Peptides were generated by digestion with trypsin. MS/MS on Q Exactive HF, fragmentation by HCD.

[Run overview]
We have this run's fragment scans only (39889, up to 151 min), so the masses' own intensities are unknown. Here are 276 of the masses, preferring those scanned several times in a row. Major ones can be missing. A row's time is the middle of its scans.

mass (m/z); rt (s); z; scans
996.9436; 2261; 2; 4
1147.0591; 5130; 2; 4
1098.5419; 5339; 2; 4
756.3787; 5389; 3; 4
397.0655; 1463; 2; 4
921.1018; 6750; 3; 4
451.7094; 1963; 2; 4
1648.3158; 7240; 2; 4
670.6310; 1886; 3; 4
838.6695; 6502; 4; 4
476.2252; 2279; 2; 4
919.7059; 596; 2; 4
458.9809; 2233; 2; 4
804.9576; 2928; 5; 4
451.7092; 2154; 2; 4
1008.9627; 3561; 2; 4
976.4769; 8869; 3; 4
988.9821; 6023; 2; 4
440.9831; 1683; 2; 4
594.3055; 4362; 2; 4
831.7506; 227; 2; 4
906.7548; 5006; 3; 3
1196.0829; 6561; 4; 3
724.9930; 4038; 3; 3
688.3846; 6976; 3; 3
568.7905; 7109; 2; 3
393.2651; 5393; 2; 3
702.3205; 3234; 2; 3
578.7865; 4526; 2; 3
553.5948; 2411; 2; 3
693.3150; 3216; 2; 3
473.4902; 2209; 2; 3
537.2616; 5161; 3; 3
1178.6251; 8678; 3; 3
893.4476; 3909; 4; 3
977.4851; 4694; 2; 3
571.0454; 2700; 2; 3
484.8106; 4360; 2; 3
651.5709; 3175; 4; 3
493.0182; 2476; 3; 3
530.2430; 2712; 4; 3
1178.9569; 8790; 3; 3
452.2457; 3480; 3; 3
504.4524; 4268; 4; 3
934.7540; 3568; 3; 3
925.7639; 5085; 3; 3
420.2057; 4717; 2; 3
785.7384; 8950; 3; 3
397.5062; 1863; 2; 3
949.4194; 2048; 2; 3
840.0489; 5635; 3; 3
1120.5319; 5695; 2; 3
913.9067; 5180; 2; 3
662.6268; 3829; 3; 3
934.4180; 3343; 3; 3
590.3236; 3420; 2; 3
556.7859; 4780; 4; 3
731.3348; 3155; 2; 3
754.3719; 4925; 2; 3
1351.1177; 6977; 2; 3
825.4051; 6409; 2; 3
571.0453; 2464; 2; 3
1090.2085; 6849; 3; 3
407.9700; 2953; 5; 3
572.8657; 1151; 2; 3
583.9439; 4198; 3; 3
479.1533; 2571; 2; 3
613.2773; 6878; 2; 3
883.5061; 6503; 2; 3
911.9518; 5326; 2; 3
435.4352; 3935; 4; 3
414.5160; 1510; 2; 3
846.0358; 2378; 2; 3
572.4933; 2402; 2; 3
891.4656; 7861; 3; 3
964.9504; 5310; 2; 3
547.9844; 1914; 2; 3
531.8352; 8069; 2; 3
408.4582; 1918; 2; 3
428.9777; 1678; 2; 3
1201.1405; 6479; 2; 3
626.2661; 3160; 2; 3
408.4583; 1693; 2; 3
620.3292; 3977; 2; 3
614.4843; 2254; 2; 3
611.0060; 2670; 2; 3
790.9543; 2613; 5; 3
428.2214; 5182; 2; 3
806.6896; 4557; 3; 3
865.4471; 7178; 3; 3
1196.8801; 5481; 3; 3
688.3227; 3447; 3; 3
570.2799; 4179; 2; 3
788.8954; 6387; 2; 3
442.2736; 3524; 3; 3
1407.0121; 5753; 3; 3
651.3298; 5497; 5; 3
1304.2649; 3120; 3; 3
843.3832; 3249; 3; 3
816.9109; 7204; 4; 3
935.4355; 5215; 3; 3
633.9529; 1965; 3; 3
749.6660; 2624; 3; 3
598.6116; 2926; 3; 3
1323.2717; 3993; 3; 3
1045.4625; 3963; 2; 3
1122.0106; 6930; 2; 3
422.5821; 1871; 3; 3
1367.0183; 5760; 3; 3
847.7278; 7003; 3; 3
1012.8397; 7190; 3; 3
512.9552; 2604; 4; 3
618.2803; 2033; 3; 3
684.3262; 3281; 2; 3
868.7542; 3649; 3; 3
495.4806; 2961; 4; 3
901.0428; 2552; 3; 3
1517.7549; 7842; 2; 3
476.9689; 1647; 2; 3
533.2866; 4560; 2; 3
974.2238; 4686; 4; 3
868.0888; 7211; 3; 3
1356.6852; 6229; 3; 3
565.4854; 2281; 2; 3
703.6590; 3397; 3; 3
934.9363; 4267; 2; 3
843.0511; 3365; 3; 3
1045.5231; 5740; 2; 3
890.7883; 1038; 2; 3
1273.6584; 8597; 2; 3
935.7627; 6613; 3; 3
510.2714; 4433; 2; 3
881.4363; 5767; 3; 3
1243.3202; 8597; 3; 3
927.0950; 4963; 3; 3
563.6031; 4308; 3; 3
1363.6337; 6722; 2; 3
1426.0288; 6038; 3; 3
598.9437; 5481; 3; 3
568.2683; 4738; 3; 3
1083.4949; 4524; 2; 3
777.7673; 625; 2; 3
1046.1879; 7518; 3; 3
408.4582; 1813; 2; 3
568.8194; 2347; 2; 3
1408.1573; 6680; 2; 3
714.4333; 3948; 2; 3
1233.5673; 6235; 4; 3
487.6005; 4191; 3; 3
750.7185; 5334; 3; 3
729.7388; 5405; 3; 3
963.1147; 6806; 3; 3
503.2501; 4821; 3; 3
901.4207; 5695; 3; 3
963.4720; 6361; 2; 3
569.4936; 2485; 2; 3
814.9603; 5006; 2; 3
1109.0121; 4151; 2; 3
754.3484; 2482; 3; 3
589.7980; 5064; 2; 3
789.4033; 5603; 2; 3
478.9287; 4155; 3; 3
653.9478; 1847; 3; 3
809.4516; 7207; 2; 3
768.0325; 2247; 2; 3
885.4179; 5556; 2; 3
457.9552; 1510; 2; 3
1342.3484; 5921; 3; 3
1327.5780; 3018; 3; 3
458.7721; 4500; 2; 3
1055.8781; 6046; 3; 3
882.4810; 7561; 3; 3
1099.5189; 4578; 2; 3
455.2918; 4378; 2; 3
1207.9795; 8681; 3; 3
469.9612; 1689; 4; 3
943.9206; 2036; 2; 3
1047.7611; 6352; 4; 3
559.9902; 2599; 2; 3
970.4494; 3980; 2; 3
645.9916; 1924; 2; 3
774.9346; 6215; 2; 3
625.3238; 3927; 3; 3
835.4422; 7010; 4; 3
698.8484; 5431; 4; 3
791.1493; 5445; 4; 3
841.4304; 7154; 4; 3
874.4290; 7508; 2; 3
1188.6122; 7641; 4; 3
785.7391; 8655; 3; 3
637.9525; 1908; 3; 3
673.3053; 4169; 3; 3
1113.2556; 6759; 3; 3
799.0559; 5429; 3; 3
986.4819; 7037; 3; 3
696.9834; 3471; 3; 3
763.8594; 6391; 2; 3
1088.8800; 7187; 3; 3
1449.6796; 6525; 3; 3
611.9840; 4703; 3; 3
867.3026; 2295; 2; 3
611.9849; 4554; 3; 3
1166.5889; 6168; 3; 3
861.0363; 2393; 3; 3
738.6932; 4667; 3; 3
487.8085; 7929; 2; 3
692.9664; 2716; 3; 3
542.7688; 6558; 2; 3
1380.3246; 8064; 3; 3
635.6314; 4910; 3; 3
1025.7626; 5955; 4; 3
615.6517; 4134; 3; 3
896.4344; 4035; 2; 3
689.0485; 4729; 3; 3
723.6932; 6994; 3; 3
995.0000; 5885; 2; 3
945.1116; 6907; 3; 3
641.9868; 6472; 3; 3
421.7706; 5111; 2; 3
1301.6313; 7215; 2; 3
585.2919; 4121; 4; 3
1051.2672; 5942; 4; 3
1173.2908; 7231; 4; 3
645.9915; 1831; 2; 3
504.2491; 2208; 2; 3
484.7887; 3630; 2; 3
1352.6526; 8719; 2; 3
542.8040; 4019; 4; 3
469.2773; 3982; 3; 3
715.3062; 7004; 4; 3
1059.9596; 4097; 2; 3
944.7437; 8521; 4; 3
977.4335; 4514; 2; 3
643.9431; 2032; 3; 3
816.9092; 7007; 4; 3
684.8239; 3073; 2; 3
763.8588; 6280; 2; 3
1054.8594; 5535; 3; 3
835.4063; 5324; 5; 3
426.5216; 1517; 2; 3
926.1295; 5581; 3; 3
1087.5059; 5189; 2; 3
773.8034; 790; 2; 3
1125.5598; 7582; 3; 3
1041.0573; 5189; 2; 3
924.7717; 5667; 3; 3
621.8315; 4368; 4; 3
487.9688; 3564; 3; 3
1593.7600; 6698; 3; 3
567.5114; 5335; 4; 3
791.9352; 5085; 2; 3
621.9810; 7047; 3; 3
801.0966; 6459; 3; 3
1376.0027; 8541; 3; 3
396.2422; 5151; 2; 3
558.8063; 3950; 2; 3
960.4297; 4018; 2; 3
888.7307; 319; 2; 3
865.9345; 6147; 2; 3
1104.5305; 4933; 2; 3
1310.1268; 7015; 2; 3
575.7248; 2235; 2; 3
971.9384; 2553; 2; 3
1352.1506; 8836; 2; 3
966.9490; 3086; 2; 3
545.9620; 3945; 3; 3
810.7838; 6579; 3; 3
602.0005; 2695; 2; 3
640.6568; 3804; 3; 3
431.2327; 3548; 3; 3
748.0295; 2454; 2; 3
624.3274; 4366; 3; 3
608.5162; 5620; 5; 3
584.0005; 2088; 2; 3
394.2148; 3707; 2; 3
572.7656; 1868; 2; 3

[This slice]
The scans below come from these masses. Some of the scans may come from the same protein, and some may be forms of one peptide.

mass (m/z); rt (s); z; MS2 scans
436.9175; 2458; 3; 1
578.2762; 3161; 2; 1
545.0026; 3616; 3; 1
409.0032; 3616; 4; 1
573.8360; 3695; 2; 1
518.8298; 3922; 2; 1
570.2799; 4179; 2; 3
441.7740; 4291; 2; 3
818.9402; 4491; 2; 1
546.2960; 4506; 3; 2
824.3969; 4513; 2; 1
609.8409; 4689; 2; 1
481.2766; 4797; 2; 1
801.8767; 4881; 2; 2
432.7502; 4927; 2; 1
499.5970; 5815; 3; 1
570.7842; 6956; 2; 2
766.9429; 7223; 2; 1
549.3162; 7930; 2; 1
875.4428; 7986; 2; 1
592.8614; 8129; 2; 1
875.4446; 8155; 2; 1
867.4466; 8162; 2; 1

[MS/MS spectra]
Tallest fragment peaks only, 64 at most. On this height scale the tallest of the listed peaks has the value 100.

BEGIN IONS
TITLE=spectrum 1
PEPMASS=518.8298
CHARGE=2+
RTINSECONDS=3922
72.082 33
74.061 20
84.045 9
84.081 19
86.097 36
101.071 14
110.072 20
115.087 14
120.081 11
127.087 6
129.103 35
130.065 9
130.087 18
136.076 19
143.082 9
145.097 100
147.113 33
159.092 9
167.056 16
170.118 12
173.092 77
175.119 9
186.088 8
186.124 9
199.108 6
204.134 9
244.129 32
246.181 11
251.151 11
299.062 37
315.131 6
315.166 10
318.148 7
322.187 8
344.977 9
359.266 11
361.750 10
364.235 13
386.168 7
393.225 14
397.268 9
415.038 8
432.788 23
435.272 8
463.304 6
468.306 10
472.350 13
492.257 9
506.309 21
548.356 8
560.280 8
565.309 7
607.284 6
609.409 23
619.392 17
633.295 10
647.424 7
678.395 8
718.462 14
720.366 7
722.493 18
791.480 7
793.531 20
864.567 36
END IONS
Matched peaks: y1 +K at 147.113; y2 +V at 246.181; y3 +L at 359.266; y4 +I at 472.350; y5 +H at 609.409; y6 +L at 722.493; y6++ at 361.750; y7 +A at 793.531; y7++ at 397.268; y8 +A at 864.567; y8++ at 432.788; y9++ +A at 468.306; b2 +TA at 173.092; b3 +A at 244.129; b4 +A at 315.166; b6 +LH at 565.309; b7 +I at 678.395; b8 +L at 791.480; y1-H2O at 129.103; y1-NH3 at 130.087; a1 at 74.061; a2 at 145.097; int AA-CO at 115.087; int AA at 143.082; int LH at 251.151; int ALH at 322.187; int LHI at 364.235; int AALH at 393.225; int ALHI at 435.272; int HILV at 463.304; V immonium at 72.082; K-NH3 immonium at 84.081; L/I immonium at 86.097; H immonium at 110.072
Ranking:
1) TAAALHILVK (0.99)

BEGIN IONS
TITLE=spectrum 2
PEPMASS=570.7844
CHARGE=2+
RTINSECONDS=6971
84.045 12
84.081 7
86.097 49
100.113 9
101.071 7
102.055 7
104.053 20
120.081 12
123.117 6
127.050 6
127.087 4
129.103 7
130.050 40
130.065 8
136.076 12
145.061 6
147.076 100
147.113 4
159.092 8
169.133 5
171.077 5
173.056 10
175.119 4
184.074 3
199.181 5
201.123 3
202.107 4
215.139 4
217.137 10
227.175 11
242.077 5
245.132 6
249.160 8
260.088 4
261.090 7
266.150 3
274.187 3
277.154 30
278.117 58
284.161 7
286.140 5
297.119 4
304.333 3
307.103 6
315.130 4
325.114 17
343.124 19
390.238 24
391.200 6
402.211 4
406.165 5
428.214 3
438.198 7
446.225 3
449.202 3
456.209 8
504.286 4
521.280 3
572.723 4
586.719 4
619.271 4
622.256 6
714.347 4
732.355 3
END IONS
Matched peaks: y1 +Q at 147.076; y2 +M at 278.117; y3 +L at 391.200; y4 +L at 504.286; b2 +GD at 173.056; b3 +S at 260.088; y1-NH3 at 130.050; y2-NH3 at 261.090; b3-H2O at 242.077; b4-H2O at 343.124; b5-H2O at 456.209; b6-H2O at 619.271; b7-H2O at 732.355; a2 at 145.061; int LL-CO at 199.181; int TI at 215.139; int LM-CO at 217.137; int LL at 227.175; int LM at 245.132; int IY-CO at 249.160; int IY at 277.154; int IYL at 390.238; int YLLM at 521.280; Q-NH3 immonium at 84.045; L/I immonium at 86.097; Q immonium at 101.071; M immonium at 104.053; Y immonium at 136.076
Ranking:
1) GDSTIYLLMQ (0.99)

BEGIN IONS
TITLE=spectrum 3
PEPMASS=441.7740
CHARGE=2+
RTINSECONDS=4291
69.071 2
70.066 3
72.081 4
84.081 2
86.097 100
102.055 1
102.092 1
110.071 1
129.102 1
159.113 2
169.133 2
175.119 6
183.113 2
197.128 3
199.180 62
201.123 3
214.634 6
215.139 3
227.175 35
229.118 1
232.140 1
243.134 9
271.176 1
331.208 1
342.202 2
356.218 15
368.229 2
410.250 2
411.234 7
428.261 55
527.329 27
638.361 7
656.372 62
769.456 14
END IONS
Matched peaks: y1 +R at 175.119; y2 +G at 232.140; y3 +V at 331.208; y4 +P at 428.261; y4++ at 214.634; y5 +V at 527.329; y6 +E at 656.372; y7 +L at 769.456; b2 +IL at 227.175; b3 +E at 356.218; y4-H2O at 410.250; y4-NH3 at 411.234; y6-H2O at 638.361; a2 at 199.180; int VP-CO at 169.133; int VP at 197.128; int EV-CO at 201.123; int LE-CO at 215.139; int EV at 229.118; int LE at 243.134; int LEV at 342.202; P immonium at 70.066; V immonium at 72.081; L/I immonium at 86.097; E immonium at 102.055
Ranking:
1) ILEVPVGR (0.99)

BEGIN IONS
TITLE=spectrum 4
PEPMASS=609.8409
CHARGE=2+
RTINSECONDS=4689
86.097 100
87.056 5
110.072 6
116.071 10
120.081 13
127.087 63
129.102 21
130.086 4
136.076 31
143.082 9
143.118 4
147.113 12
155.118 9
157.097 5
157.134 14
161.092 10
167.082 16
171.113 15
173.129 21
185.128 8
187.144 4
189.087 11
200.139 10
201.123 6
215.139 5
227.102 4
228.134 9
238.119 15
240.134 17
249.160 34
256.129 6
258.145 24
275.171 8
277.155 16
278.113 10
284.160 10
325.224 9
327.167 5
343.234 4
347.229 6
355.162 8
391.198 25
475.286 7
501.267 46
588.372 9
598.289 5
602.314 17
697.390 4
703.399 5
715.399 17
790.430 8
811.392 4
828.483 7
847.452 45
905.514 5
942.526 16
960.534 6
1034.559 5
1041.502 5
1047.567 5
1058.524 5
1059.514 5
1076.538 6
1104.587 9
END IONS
Matched peaks: y1 +K at 147.113; y2 +Q at 275.171; y4 +PE at 501.267; y5 +T at 602.314; y6 +L at 715.399; y7 +I at 828.483; y8 +N at 942.526; b2 +IY at 277.155; b3 +N at 391.198; y1-H2O at 129.102; y1-NH3 at 130.086; y2-NH3 at 258.145; y6-H2O at 697.390; a2 at 249.160; int LT-CO at 187.144; int NI-CO at 200.139; int LT at 215.139; int PE at 227.102; int NI at 228.134; int YN at 278.113; int PEQ at 355.162; L/I immonium at 86.097; N immonium at 87.056; Y immonium at 136.076
Ranking:
1) IYNILTPEQK (0.99)

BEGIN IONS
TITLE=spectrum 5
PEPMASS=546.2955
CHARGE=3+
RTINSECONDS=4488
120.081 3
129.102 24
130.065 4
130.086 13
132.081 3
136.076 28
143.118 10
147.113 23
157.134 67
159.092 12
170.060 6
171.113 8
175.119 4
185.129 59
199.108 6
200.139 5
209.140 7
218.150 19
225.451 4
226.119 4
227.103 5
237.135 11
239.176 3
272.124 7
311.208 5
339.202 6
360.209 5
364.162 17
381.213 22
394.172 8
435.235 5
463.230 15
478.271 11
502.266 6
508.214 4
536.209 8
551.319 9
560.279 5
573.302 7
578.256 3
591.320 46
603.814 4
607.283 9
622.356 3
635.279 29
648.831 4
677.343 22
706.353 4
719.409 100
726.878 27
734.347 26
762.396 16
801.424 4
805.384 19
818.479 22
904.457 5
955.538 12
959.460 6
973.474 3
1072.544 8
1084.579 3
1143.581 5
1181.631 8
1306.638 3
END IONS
Matched peaks: y1 +K at 147.113; y2 +A at 218.150; y3 +Y at 381.213; y5 +GI at 551.319; y6 +A at 622.356; y7 +P at 719.409; y7++ at 360.209; y8 +V at 818.479; y9 +H at 955.538; y9++ at 478.271; y10 +E at 1084.579; y11 +P at 1181.631; y11++ at 591.320; y12++ +D at 648.831; y13++ +G at 677.343; y14++ +V at 726.878; y15++ +A at 762.396; b2 +LA at 185.129; b12 at 1143.581; y1-H2O at 129.102; y1-NH3 at 130.086; y2-H2O at 200.139; a2 at 157.134; int AV-CO at 143.118; int AV at 171.113; int PE-CO at 199.108; int HV-CO at 209.140; int PAG at 226.119; int PE at 227.103; int HV at 237.135; int VGD at 272.124; int PAGI at 339.202; int PEH at 364.162; int PEHV at 463.230; int PAGIY at 502.266; int PEHVP at 560.279; int PAGIYA at 573.302; Y immonium at 136.076
Ranking:
1) LAVGDPEHVPAGIYAK (0.99)

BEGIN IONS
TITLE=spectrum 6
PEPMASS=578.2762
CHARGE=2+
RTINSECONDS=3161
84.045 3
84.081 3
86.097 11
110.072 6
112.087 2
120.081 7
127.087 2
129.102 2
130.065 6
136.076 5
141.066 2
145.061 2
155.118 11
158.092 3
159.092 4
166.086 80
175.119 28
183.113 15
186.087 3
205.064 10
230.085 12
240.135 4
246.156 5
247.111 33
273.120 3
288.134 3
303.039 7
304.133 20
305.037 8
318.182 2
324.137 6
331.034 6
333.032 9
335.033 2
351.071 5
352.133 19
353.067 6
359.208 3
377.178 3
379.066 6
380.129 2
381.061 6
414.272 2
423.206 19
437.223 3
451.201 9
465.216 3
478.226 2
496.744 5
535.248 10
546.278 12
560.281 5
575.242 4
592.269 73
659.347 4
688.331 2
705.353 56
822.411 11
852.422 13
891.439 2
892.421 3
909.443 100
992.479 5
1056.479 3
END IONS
Matched peaks: y1 +R at 175.119; y3 +SD at 377.178; y4 +T at 478.226; y5 +G at 535.248; y6 +G at 592.269; y7 +I at 705.353; y8 +F at 852.422; y9 +G at 909.443; y10 +M(ox) at 1056.479; b2 +VM(ox) at 247.111; b3 +G at 304.133; b4 +F at 451.201; y1-NH3 at 158.092; y2-NH3 at 273.120; y6-NH3 at 575.242; y7-NH3 at 688.331; y9-H2O at 891.439; y9-NH3 at 892.421; y10-CH4SO at 992.479; b2-CH4SO at 183.113; b3-CH4SO at 240.135; b5-H2O at 546.278; a4 at 423.206; int M(ox)G at 205.064; int GFI at 318.182; int M(ox)GF at 352.133; int M(ox)GFI at 465.216; L/I immonium at 86.097; R-NH3 immonium at 112.087; F immonium at 120.081
Ranking:
1) VM(ox)GFIGGTSDR (0.99)

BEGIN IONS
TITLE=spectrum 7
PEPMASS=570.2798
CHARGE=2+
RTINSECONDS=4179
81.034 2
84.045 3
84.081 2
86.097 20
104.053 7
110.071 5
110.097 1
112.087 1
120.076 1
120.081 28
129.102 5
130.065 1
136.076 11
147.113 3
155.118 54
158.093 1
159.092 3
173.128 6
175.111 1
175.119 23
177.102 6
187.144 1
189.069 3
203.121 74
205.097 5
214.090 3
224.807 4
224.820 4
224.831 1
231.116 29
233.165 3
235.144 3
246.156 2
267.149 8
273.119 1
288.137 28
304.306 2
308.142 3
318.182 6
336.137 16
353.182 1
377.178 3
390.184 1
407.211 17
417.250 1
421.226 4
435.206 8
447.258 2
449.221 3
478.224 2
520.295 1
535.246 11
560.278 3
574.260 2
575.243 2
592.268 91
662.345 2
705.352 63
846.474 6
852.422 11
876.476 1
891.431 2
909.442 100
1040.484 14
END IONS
Against scan 6, the neutral mass is about 15.99 Da lighter. The peaks in common include that scan's y1, y3, y4, y5, y6, y7, y8 and y9. Shifted by that mass: scan 6's b2 to 231.116, b3 to 288.137, b4 to 435.206, y10 to 1040.484.
Matched peaks: y1 +R at 175.119; y3 +SD at 377.178; y4 +T at 478.224; y5 +G at 535.246; y6 +G at 592.268; y7 +I at 705.352; y7++ at 353.182; y8 +F at 852.422; y9 +G at 909.442; y10 +M at 1040.484; b2 +VM at 231.116; b3 +G at 288.137; b4 +F at 435.206; y1-NH3 at 158.093; y2-NH3 at 273.119; y6-H2O at 574.260; y6-NH3 at 575.243; y9-H2O at 891.431; a2 at 203.121; a4 at 407.211; int GF-CO at 177.102; int MG at 189.069; int GF at 205.097; int GFI at 318.182; int MGF at 336.137; int MGFI at 449.221; L/I immonium at 86.097; M immonium at 104.053; R-NH3 immonium at 112.087; F immonium at 120.081
Ranking:
1) VMGFIGGTSDR (0.99)

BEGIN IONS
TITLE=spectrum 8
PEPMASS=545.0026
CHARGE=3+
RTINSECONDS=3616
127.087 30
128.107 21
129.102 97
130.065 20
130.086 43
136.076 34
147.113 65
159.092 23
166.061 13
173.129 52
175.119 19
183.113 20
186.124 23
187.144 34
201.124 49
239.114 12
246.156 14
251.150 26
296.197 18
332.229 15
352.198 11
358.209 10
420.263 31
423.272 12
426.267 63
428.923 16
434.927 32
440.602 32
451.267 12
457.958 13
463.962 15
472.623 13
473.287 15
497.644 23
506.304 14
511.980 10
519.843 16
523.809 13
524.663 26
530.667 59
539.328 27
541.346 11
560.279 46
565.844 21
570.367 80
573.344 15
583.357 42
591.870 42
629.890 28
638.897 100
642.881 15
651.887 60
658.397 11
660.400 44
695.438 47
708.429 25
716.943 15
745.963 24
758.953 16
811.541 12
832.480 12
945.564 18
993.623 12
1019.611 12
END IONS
Matched peaks: y1 +K at 147.113; y10++ at 541.346; y11++ +T at 591.870; y12++ +H at 660.400; y12+++ at 440.602; y13++ +I at 716.943; y14+++ +T at 511.980; b2 +VT at 201.124; b4 +IH at 451.267; b10++ at 523.809; b11++ +V at 573.344; b12++ +I at 629.890; b13++ +G at 658.397; y1-H2O at 129.102; y1-NH3 at 130.086; y3-NH3 at 358.209; y5-NH3 at 570.367; y9-NH3 at 993.623; y11-NH3++ at 583.357; y12-NH3++ at 651.887; y13-NH3++ at 708.429; y14-NH3++ at 758.953; b2-H2O at 183.113; b3-H2O at 296.197; a2 at 173.129; a4 at 423.272; parent-NH3+++ at 539.328; int TIH at 352.198
Ranking:
1) VTIHTARPGIVIGK(carb)K (0.80)
2) anything else (0.20)

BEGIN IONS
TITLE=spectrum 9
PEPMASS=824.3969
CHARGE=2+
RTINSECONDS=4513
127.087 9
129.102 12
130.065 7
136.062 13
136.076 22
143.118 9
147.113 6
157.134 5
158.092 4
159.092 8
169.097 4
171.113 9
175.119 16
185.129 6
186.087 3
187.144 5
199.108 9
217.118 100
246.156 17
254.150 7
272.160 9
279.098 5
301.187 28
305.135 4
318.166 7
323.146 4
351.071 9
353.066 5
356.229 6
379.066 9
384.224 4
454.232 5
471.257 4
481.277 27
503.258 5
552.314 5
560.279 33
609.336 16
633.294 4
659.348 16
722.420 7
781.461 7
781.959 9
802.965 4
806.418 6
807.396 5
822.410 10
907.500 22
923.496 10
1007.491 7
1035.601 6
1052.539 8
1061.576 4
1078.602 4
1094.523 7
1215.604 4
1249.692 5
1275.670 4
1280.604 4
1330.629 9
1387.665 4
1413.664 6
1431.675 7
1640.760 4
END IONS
Matched peaks: y2 +PT at 217.118; y3 +T at 318.166; b2 +GI at 171.113; b3 +T at 272.160; b9 at 923.496; b10 +E at 1052.539; b11 +Y at 1215.604; b12 +D at 1330.629; b13 +T at 1431.675; y2-H2O at 199.108; b3-H2O at 254.150; b5-H2O at 481.277; b8-H2O at 806.418; b8-NH3 at 807.396; b13-H2O at 1413.664; a2 at 143.118; Y immonium at 136.076
Ranking:
1) GITINTSHVEYDTPT (0.99)

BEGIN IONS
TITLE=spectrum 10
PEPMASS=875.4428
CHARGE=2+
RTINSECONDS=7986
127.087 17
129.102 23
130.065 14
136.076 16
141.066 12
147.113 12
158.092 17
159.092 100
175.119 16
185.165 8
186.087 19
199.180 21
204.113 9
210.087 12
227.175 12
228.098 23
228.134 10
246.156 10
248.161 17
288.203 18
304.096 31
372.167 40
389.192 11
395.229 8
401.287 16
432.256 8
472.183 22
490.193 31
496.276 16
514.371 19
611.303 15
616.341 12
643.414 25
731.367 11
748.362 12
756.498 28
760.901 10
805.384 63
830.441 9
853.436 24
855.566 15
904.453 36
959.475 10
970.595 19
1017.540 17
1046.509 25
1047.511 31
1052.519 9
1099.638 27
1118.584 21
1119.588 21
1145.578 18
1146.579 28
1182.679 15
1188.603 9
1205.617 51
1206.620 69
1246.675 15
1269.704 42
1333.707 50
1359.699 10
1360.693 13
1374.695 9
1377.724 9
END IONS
Matched peaks: y2 +RI at 288.203; y3 +L at 401.287; y4 +I at 514.371; y5 +E at 643.414; y6 +L at 756.498; y7 +V at 855.566; y8 +D at 970.595; y9 +E at 1099.638; y10 +M(ox) at 1246.675; y11 +S at 1333.707; b3 +GDM at 304.096; y10-CH4SO at 1182.679; y11-CH4SO at 1269.704
Ranking:
1) GDMLSM(ox)EDVLEILRI (0.99)

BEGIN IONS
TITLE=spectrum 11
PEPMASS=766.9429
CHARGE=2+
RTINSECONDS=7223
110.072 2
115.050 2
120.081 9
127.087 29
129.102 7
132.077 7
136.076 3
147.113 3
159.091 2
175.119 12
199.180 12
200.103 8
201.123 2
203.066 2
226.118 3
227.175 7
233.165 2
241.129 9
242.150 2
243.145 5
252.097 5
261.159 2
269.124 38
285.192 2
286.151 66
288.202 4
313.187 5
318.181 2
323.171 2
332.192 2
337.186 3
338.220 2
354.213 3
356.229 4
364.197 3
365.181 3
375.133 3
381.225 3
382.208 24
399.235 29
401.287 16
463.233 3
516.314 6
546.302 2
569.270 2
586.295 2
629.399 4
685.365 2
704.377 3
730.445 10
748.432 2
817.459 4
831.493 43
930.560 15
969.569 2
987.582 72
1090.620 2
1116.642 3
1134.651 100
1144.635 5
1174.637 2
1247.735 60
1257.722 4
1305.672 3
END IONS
Matched peaks: y1 +R at 175.119; y2 +I at 288.202; y3 +I at 401.287; y4 +D at 516.314; y5 +L at 629.399; y6 +T at 730.445; y7 +T at 831.493; y8 +V at 930.560; y9 +G at 987.582; y10 +F at 1134.651; y11 +L at 1247.735; b2 +NK(carb) at 286.151; b3 +L at 399.235; b4 +F at 546.302; y9-H2O at 969.569; y10-H2O at 1116.642; b2-NH3 at 269.124; b3-H2O at 381.225; b3-NH3 at 382.208; b5-NH3 at 586.295; b6-NH3 at 685.365; int II-CO at 199.180; int VT at 201.123; int II at 227.175; int LF-CO at 233.165; int LF at 261.159; int K(carb)L at 285.192; int LFG at 318.181; F immonium at 120.081
Ranking:
1) NK(carb)LFGVTTLDIIR (0.90)

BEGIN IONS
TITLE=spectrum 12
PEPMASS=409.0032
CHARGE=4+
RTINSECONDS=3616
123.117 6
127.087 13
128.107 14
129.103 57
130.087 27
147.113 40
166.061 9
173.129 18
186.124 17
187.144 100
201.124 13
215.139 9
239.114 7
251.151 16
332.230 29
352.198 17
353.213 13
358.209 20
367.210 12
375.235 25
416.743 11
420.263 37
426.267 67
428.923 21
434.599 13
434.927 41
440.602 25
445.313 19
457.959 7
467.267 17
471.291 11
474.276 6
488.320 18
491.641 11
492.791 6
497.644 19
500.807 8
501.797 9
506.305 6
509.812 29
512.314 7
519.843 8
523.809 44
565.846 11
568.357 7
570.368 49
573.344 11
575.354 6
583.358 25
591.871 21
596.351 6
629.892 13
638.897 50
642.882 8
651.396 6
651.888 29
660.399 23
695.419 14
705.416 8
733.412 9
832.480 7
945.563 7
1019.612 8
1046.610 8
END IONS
Matched peaks: y1 +K at 147.113; y3 +GK(carb) at 375.235; y4 +I at 488.320; y11++ at 591.871; y12++ +H at 660.399; y12+++ at 440.602; b2 +VT at 201.124; b9++ at 467.267; b10 +I at 1046.610; b10++ at 523.809; b11++ +V at 573.344; b12++ +I at 629.892; b12+++ at 420.263; y1-H2O at 129.103; y1-NH3 at 130.087; y3-NH3 at 358.209; y4-NH3 at 471.291; y5-NH3 at 570.368; y11-NH3++ at 583.358; y12-H2O++ at 651.396; y12-NH3++ at 651.888; a2 at 173.129; int TIH at 352.198
Ranking:
1) VTIHTARPGIVIGK(carb)K (0.90)

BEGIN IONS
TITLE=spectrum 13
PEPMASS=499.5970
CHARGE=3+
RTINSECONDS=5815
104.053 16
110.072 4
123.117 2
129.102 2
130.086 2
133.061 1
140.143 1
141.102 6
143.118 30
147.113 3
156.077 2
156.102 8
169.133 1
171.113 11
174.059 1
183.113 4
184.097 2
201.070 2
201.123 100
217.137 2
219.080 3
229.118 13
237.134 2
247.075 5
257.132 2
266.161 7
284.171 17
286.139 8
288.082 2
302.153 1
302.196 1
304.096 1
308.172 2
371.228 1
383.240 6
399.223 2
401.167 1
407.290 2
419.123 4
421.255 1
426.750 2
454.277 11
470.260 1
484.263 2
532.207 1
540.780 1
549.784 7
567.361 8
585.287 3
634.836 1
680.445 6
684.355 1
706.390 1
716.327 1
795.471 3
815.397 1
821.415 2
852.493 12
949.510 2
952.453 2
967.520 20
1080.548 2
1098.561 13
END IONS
Matched peaks: y1 +K at 147.113; y2 +H at 284.171; y3 +V at 383.240; y4 +A at 454.277; y5 +L at 567.361; y6 +L at 680.445; y7 +D at 795.471; y8 +G at 852.493; y8++ at 426.750; y9 +D at 967.520; y9++ at 484.263; y10 +M at 1098.561; y10++ at 549.784; y12++ +GI at 634.836; b2 +DI at 229.118; b3 +G at 286.139; b4 +I at 399.223; y1-H2O at 129.102; y1-NH3 at 130.086; y2-H2O at 266.161; y9-H2O at 949.510; y10-H2O at 1080.548; y10-H2O++ at 540.780; a2 at 201.123; a4 at 371.228; int IG-CO at 143.118; int IG at 171.113; int MD-CO at 219.080; int VH at 237.134; int MD at 247.075; int DGD at 288.082; int GIM at 302.153; int MDG at 304.096; int AVH at 308.172; int DGDL at 401.167; int MDGD at 419.123; int LAVH at 421.255; M immonium at 104.053; H immonium at 110.072
Ranking:
1) DIGIMDGDLLAVHK (0.99)

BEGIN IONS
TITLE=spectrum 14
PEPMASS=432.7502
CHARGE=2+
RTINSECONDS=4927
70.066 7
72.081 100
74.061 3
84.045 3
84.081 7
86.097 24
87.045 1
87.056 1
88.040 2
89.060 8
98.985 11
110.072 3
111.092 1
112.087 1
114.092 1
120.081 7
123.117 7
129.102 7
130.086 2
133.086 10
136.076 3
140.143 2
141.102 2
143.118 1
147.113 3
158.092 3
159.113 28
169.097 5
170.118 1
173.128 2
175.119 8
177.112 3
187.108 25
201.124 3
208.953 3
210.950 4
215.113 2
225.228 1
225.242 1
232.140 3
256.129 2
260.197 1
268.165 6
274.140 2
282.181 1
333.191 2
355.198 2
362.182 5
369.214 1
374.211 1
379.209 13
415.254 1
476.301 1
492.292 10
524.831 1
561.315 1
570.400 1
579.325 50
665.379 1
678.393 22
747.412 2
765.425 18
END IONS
Matched peaks: y1 +R at 175.119; y2 +G at 232.140; y3 +F at 379.209; y4 +I at 492.292; y5 +S at 579.325; y6 +V at 678.393; y7 +S at 765.425; b2 +VS at 187.108; y1-NH3 at 158.092; y2-NH3 at 215.113; y3-NH3 at 362.182; y5-H2O at 561.315; y7-H2O at 747.412; y7-H2O++ at 374.211; b2-H2O at 169.097; b3-H2O at 268.165; b4-H2O at 355.198; a2 at 159.113; int SI-CO at 173.128; int SI at 201.124; int SVS-H2O at 256.129; int SVS at 274.140; V immonium at 72.081; L/I immonium at 86.097; R-NH3 immonium at 112.087; F immonium at 120.081
Ranking:
1) VSVSIFGR (0.99)

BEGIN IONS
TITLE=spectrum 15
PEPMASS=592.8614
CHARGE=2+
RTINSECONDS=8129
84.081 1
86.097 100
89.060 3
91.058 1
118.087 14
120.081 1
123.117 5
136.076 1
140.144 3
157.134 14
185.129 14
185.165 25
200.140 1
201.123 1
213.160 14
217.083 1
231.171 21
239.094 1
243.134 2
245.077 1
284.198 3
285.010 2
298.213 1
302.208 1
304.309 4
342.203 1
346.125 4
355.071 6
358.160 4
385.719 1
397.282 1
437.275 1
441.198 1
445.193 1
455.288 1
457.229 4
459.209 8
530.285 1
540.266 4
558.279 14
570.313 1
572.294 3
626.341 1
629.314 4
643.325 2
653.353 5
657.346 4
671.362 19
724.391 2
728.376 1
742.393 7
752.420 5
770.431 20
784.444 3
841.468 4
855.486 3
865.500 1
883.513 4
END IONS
Matched peaks: y1 +V at 118.087; y2 +L at 231.171; y3 +A at 302.208; b2 +LV at 213.160; b5 +TDE at 558.279; b6 +L at 671.362; b7 +V at 770.431; b8 +I at 883.513; y3-H2O at 284.198; y4-H2O at 397.282; b5-H2O at 540.266; b6-H2O at 653.353; b7-H2O at 752.420; b8-H2O at 865.500; a2 at 185.165; a5 at 530.285; int IA-CO at 157.134; int IA at 185.129; int VT at 201.123; int TD at 217.083; int EL at 243.134; int DE at 245.077; int IAL at 298.213; int ELV at 342.203; int TDE at 346.125; int DEL at 358.160; int VTDE at 445.193; int ELVI at 455.288; int DELV at 457.229; int TDEL at 459.209; L/I immonium at 86.097
Ranking:
1) LVTDELVIALV (0.99)

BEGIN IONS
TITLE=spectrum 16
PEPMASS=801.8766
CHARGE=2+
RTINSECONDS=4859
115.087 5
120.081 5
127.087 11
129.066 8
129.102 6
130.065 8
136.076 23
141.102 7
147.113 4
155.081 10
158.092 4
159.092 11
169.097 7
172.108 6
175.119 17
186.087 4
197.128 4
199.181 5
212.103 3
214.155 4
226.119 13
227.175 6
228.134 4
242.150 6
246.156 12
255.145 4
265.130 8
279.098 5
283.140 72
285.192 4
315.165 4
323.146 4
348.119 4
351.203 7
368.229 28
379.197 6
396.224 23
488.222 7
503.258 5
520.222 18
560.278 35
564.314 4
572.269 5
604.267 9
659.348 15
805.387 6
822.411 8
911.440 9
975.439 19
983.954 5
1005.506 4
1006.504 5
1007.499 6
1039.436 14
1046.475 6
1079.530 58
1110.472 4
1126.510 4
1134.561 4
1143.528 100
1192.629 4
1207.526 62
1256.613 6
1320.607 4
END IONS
Matched peaks: y1 +R at 175.119; y8 at 1039.436; y8++ at 520.222; y9 +A at 1110.472; y10 +P at 1207.526; y10++ at 604.267; y11 +L at 1320.607; b2 +GP at 155.081; b3 +Q at 283.140; b4 +L at 396.224; b6 +PA at 564.314; y1-NH3 at 158.092; y8-CH4SO at 975.439; y8-CH4SO++ at 488.222; y9-CH4SO at 1046.475; y10-CH4SO at 1143.528; y10-CH4SO++ at 572.269; y11-CH4SO at 1256.613; b3-H2O at 265.130; b4-NH3 at 379.197; a2 at 127.087; a3 at 255.145; a4 at 368.229
Ranking:
1) GPQLPAPNM(ox)LM(ox)MDR (0.50)
2) GPQLPAPNM(ox)LMM(ox)DR (0.25)
3) GPQLPAPNMLM(ox)M(ox)DR (0.15)

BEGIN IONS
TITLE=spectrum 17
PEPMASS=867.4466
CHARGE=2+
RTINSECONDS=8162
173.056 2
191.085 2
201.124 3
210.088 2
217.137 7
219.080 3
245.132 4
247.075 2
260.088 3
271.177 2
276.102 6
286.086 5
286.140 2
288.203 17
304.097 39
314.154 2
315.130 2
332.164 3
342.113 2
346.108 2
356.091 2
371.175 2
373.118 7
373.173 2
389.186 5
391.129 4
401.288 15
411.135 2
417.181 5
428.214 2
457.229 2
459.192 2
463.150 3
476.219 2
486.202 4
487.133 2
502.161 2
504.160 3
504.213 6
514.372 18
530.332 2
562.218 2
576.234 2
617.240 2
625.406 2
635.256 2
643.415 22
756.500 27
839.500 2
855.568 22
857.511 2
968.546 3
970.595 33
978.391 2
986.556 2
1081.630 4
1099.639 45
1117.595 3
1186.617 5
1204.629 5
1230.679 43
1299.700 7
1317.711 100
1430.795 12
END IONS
Compared with scan 10, this peptide measures about 15.99 Da lighter. The peaks in common include scan 10's y2, y3, y4, y5, y6, y7, y8 and y9. Shifted by that mass: that scan's y10 to 1230.679, y11 to 1317.711.
Matched peaks: y2 +RI at 288.203; y3 +L at 401.288; y4 +I at 514.372; y5 +E at 643.415; y6 +L at 756.500; y7 +V at 855.568; y8 +D at 970.595; y9 +E at 1099.639; y10 +M at 1230.679; y11 +S at 1317.711; y12 +L at 1430.795; b2 +GD at 173.056; b3 +M at 304.097; b4 +L at 417.181; b5 +S at 504.213; b6 +M at 635.256; b9 +EDV at 978.391; y2-NH3 at 271.177; y5-H2O at 625.406; y9-H2O at 1081.630; y11-H2O at 1299.700; b3-H2O at 286.086; b5-H2O at 486.202; b6-H2O at 617.240; a3 at 276.102; a4 at 389.186; a5 at 476.219; int SM-CO at 191.085; int LS at 201.124; int ML-CO at 217.137; int SM at 219.080; int ML at 245.132; int DM at 247.075; int MLS-H2O at 314.154; int MLS at 332.164; int EDVL at 457.229; int SMED at 463.150
Ranking:
1) GDMLSMEDVLEILRI (0.99)

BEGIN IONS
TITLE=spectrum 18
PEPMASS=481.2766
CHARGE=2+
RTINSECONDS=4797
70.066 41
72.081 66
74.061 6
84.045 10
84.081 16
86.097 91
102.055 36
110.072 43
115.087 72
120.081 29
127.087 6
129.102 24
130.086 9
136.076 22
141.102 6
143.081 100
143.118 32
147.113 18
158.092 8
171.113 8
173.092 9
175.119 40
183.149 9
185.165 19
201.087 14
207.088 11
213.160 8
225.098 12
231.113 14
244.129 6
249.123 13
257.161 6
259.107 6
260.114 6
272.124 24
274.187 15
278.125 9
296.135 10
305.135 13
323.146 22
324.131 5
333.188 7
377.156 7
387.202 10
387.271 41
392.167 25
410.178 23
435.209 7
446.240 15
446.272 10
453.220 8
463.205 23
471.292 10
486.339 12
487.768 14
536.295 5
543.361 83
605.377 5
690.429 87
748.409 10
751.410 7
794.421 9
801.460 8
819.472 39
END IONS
Matched peaks: y1 +R at 175.119; y2 +V at 274.187; y3 +L at 387.271; y4 +V at 486.339; y5 +G at 543.361; y6 +F at 690.429; y7 +E at 819.472; b2 +AA at 143.081; b3 +E at 272.124; y1-NH3 at 158.092; y2-NH3 at 257.161; y7-H2O at 801.460; a2 at 115.087; a3 at 244.129; int AE-CO at 173.092; int VL-CO at 185.165; int AE at 201.087; int VL at 213.160; V immonium at 72.081; E-H2O immonium at 84.045; L/I immonium at 86.097; E immonium at 102.055; F immonium at 120.081
Ranking:
1) AAEFGVLVR (0.99)

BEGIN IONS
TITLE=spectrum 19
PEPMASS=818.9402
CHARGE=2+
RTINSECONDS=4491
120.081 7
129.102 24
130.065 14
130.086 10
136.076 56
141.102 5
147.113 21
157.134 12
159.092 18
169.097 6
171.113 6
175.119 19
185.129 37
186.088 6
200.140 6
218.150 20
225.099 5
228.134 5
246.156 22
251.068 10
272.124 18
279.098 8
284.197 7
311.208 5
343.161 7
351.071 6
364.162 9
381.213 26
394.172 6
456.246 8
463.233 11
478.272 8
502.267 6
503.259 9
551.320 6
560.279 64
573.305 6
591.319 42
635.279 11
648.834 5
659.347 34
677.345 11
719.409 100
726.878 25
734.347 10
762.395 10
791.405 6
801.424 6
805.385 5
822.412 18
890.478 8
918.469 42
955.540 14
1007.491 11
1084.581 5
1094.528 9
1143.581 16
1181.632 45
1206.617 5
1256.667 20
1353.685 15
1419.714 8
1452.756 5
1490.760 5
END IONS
Same neutral mass as scan 5, at another charge and at about the same time. Shared peaks include that scan's y9++, y10, y11, y11++, y12++, y13++, y14++ and y15++.
Matched peaks: y1 +K at 147.113; y2 +A at 218.150; y3 +Y at 381.213; y5 +GI at 551.320; y7 +PA at 719.409; y9 +HV at 955.540; y9++ at 478.272; y10 +E at 1084.581; y11 +P at 1181.632; y11++ at 591.319; y12++ +D at 648.834; y13 +G at 1353.685; y13++ at 677.345; y14 +V at 1452.756; y14++ at 726.878; y15++ +A at 762.395; b2 +LA at 185.129; b3 +V at 284.197; b5 +GD at 456.246; b9 at 918.469; b12 +PAG at 1143.581; b13 +I at 1256.667; b15 +YA at 1490.760; y1-H2O at 129.102; y1-NH3 at 130.086; y2-H2O at 200.140; a2 at 157.134; a9 at 890.478; int PA-CO at 141.102; int PA at 169.097; int AV at 171.113; int AVG at 228.134; int VGD at 272.124; int AVGD at 343.161; int PEH at 364.162; int PEHV at 463.233; int PAGIY at 502.267; int PEHVP at 560.279; int PAGIYA at 573.305; Y immonium at 136.076
Ranking:
1) LAVGDPEHVPAGIYAK (0.99)

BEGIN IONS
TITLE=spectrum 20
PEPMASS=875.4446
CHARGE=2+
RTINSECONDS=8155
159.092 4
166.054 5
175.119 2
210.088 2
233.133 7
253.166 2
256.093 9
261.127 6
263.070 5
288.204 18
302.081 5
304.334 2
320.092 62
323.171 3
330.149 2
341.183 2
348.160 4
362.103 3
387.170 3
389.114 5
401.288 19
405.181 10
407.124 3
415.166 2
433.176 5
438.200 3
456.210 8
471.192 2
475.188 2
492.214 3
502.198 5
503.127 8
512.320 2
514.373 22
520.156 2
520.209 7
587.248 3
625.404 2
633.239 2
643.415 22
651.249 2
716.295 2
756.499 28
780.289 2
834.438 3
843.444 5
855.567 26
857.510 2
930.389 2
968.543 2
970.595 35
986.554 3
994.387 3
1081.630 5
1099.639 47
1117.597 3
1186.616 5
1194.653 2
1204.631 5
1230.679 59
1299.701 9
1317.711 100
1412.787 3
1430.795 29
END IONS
Same precursor as scan 10, but 3 min later. A modification may sit on another residue here, which would move the fragments between the two sites. Recurring here: scan 10's y2, y3, y4, y5, y6, y7, y8 and y9.
Matched peaks: y2 +RI at 288.204; y3 +L at 401.288; y4 +I at 514.373; y5 +E at 643.415; y6 +L at 756.499; y7 +V at 855.567; y8 +D at 970.595; y9 +E at 1099.639; y10 +M at 1230.679; y11 +S at 1317.711; y12 +L at 1430.795; b3 +GDM(ox) at 320.092; b4 +L at 433.176; b5 +S at 520.209; b6 +M at 651.249; b7 +E at 780.289; b9 +DV at 994.387; y5-H2O at 625.404; y9-H2O at 1081.630; y11-H2O at 1299.701; y12-H2O at 1412.787; b3-CH4SO at 256.093; b3-H2O at 302.081; b4-H2O at 415.166; b5-CH4SO at 456.210; b5-H2O at 502.198; b6-CH4SO at 587.248; b6-H2O at 633.239; b7-CH4SO at 716.295; b9-CH4SO at 930.389; a4 at 405.181; a5 at 492.214; parent-CH4SO++ at 843.444; int M(ox)L-CO at 233.133; int M(ox)L at 261.127; int DM(ox) at 263.070; int M(ox)LS-H2O at 330.149; int M(ox)LS at 348.160; int MEDV at 475.188; int EILR at 512.320
Ranking:
1) GDM(ox)LSMEDVLEILRI (0.99)

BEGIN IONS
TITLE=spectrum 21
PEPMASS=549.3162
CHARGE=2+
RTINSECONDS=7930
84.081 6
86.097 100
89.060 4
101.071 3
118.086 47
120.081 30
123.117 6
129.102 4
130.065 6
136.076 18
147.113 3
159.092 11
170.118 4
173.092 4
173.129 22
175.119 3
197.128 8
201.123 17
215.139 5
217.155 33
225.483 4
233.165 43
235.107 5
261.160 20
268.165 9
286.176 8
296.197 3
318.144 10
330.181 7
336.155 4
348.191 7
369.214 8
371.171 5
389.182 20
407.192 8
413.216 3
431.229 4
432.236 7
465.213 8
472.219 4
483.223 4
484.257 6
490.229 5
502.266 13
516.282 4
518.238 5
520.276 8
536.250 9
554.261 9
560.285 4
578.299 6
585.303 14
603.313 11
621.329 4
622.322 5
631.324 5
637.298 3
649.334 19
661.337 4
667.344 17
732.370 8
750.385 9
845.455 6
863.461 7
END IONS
Matched peaks: y1 +V at 118.086; y2 +V at 217.155; b2 +IF at 261.160; b3 +S at 348.191; b6 +FTA at 667.344; b3-H2O at 330.181; b5-H2O at 578.299; b6-H2O at 649.334; b8-H2O at 863.461; a2 at 233.165; int TA at 173.092; int TV-CO at 173.129; int LT-H2O at 197.128; int TV at 201.123; int LT at 215.139; int FS at 235.107; int TAL-H2O at 268.165; int TAL at 286.176; int SFT-H2O at 318.144; int SFT at 336.155; int SFTA at 407.192; int FSFT at 483.223; L/I immonium at 86.097; F immonium at 120.081
Ranking:
1) IFSFTALTVV (0.99)

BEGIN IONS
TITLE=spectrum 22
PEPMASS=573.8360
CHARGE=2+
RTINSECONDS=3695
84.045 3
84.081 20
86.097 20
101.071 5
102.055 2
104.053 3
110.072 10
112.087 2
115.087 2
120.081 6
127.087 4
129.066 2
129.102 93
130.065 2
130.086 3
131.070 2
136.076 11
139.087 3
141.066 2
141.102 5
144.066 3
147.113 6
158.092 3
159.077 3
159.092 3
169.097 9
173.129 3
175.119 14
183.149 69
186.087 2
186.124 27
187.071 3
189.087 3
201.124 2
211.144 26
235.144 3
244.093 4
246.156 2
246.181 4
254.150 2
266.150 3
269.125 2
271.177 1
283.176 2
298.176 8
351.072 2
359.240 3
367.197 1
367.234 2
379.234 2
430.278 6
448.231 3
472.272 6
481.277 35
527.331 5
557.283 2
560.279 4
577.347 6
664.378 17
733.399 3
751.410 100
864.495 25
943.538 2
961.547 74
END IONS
Matched peaks: y1 +R at 175.119; y3 +AL at 359.240; y4 +A at 430.278; y5 +F at 577.347; y6 +S at 664.378; y7 +S at 751.410; y8 +I at 864.495; y9 +P at 961.547; y9++ at 481.277; b2 +GK at 186.124; b3 +P at 283.176; y1-NH3 at 158.092; y2-NH3 at 271.177; y7-H2O at 733.399; y9-H2O at 943.538; y9-H2O++ at 472.272; b2-NH3 at 169.097; b3-NH3 at 266.150; b4-NH3 at 379.234; int IS-CO at 173.129; int PI-CO at 183.149; int IS at 201.124; int PI at 211.144; int PIS at 298.176; K-NH3 immonium at 84.081; L/I immonium at 86.097; R-NH3 immonium at 112.087; F immonium at 120.081
Ranking:
1) GKPISSFAALR (0.99)

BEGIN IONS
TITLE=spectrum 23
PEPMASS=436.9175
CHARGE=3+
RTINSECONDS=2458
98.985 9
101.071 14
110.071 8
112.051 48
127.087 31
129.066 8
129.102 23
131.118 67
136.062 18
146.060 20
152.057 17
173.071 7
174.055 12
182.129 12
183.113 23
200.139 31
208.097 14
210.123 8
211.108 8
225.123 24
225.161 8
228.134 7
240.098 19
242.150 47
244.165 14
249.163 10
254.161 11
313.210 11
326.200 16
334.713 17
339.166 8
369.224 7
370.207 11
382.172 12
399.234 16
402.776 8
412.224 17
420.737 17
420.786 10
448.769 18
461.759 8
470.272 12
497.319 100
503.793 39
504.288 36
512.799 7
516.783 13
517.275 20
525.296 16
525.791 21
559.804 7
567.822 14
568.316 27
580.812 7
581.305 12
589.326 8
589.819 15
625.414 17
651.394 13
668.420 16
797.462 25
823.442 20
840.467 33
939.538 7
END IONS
Matched peaks: y2 +PK at 244.165; y4 +PR at 497.319; y4++ at 249.163; y5 +K(carb) at 668.420; y5++ at 334.713; y7 +GD at 840.467; y7++ at 420.737; y8 +V at 939.538; y8++ at 470.272; b2 +LQ at 242.150; b3 +Q at 370.207; y1-H2O at 129.102; y5-NH3 at 651.394; y5-NH3++ at 326.200; y7-NH3 at 823.442; y7-NH3++ at 412.224; y8-NH3++ at 461.759; y9-H2O++ at 525.296; y9-NH3++ at 525.791; y10-H2O++ at 589.326; y10-NH3++ at 589.819; b2-NH3 at 225.123; Q immonium at 101.071
Ranking:
1) LQQVGDK(carb)PRPK (0.90)

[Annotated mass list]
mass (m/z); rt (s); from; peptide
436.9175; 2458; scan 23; LQQVGDK(carb)PRPK
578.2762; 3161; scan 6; VM(ox)GFIGGTSDR
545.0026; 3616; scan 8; VTIHTARPGIVIGK(carb)K (uncertain)
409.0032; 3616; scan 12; VTIHTARPGIVIGK(carb)K
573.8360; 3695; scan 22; GKPISSFAALR
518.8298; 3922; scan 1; TAAALHILVK
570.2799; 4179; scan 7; VMGFIGGTSDR
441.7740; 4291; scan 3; ILEVPVGR
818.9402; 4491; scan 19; LAVGDPEHVPAGIYAK
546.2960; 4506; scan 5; LAVGDPEHVPAGIYAK
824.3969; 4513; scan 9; GITINTSHVEYDTPT
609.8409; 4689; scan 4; IYNILTPEQK
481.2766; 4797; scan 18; AAEFGVLVR
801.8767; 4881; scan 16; GPQLPAPNM(ox)LM(ox)MDR (site uncertain)
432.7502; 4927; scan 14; VSVSIFGR
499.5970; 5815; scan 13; DIGIMDGDLLAVHK
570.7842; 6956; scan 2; GDSTIYLLMQ
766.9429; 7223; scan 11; NK(carb)LFGVTTLDIIR
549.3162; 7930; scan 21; IFSFTALTVV
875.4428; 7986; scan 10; GDMLSM(ox)EDVLEILRI
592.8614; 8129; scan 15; LVTDELVIALV
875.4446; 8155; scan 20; GDM(ox)LSMEDVLEILRI
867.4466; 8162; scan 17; GDMLSMEDVLEILRI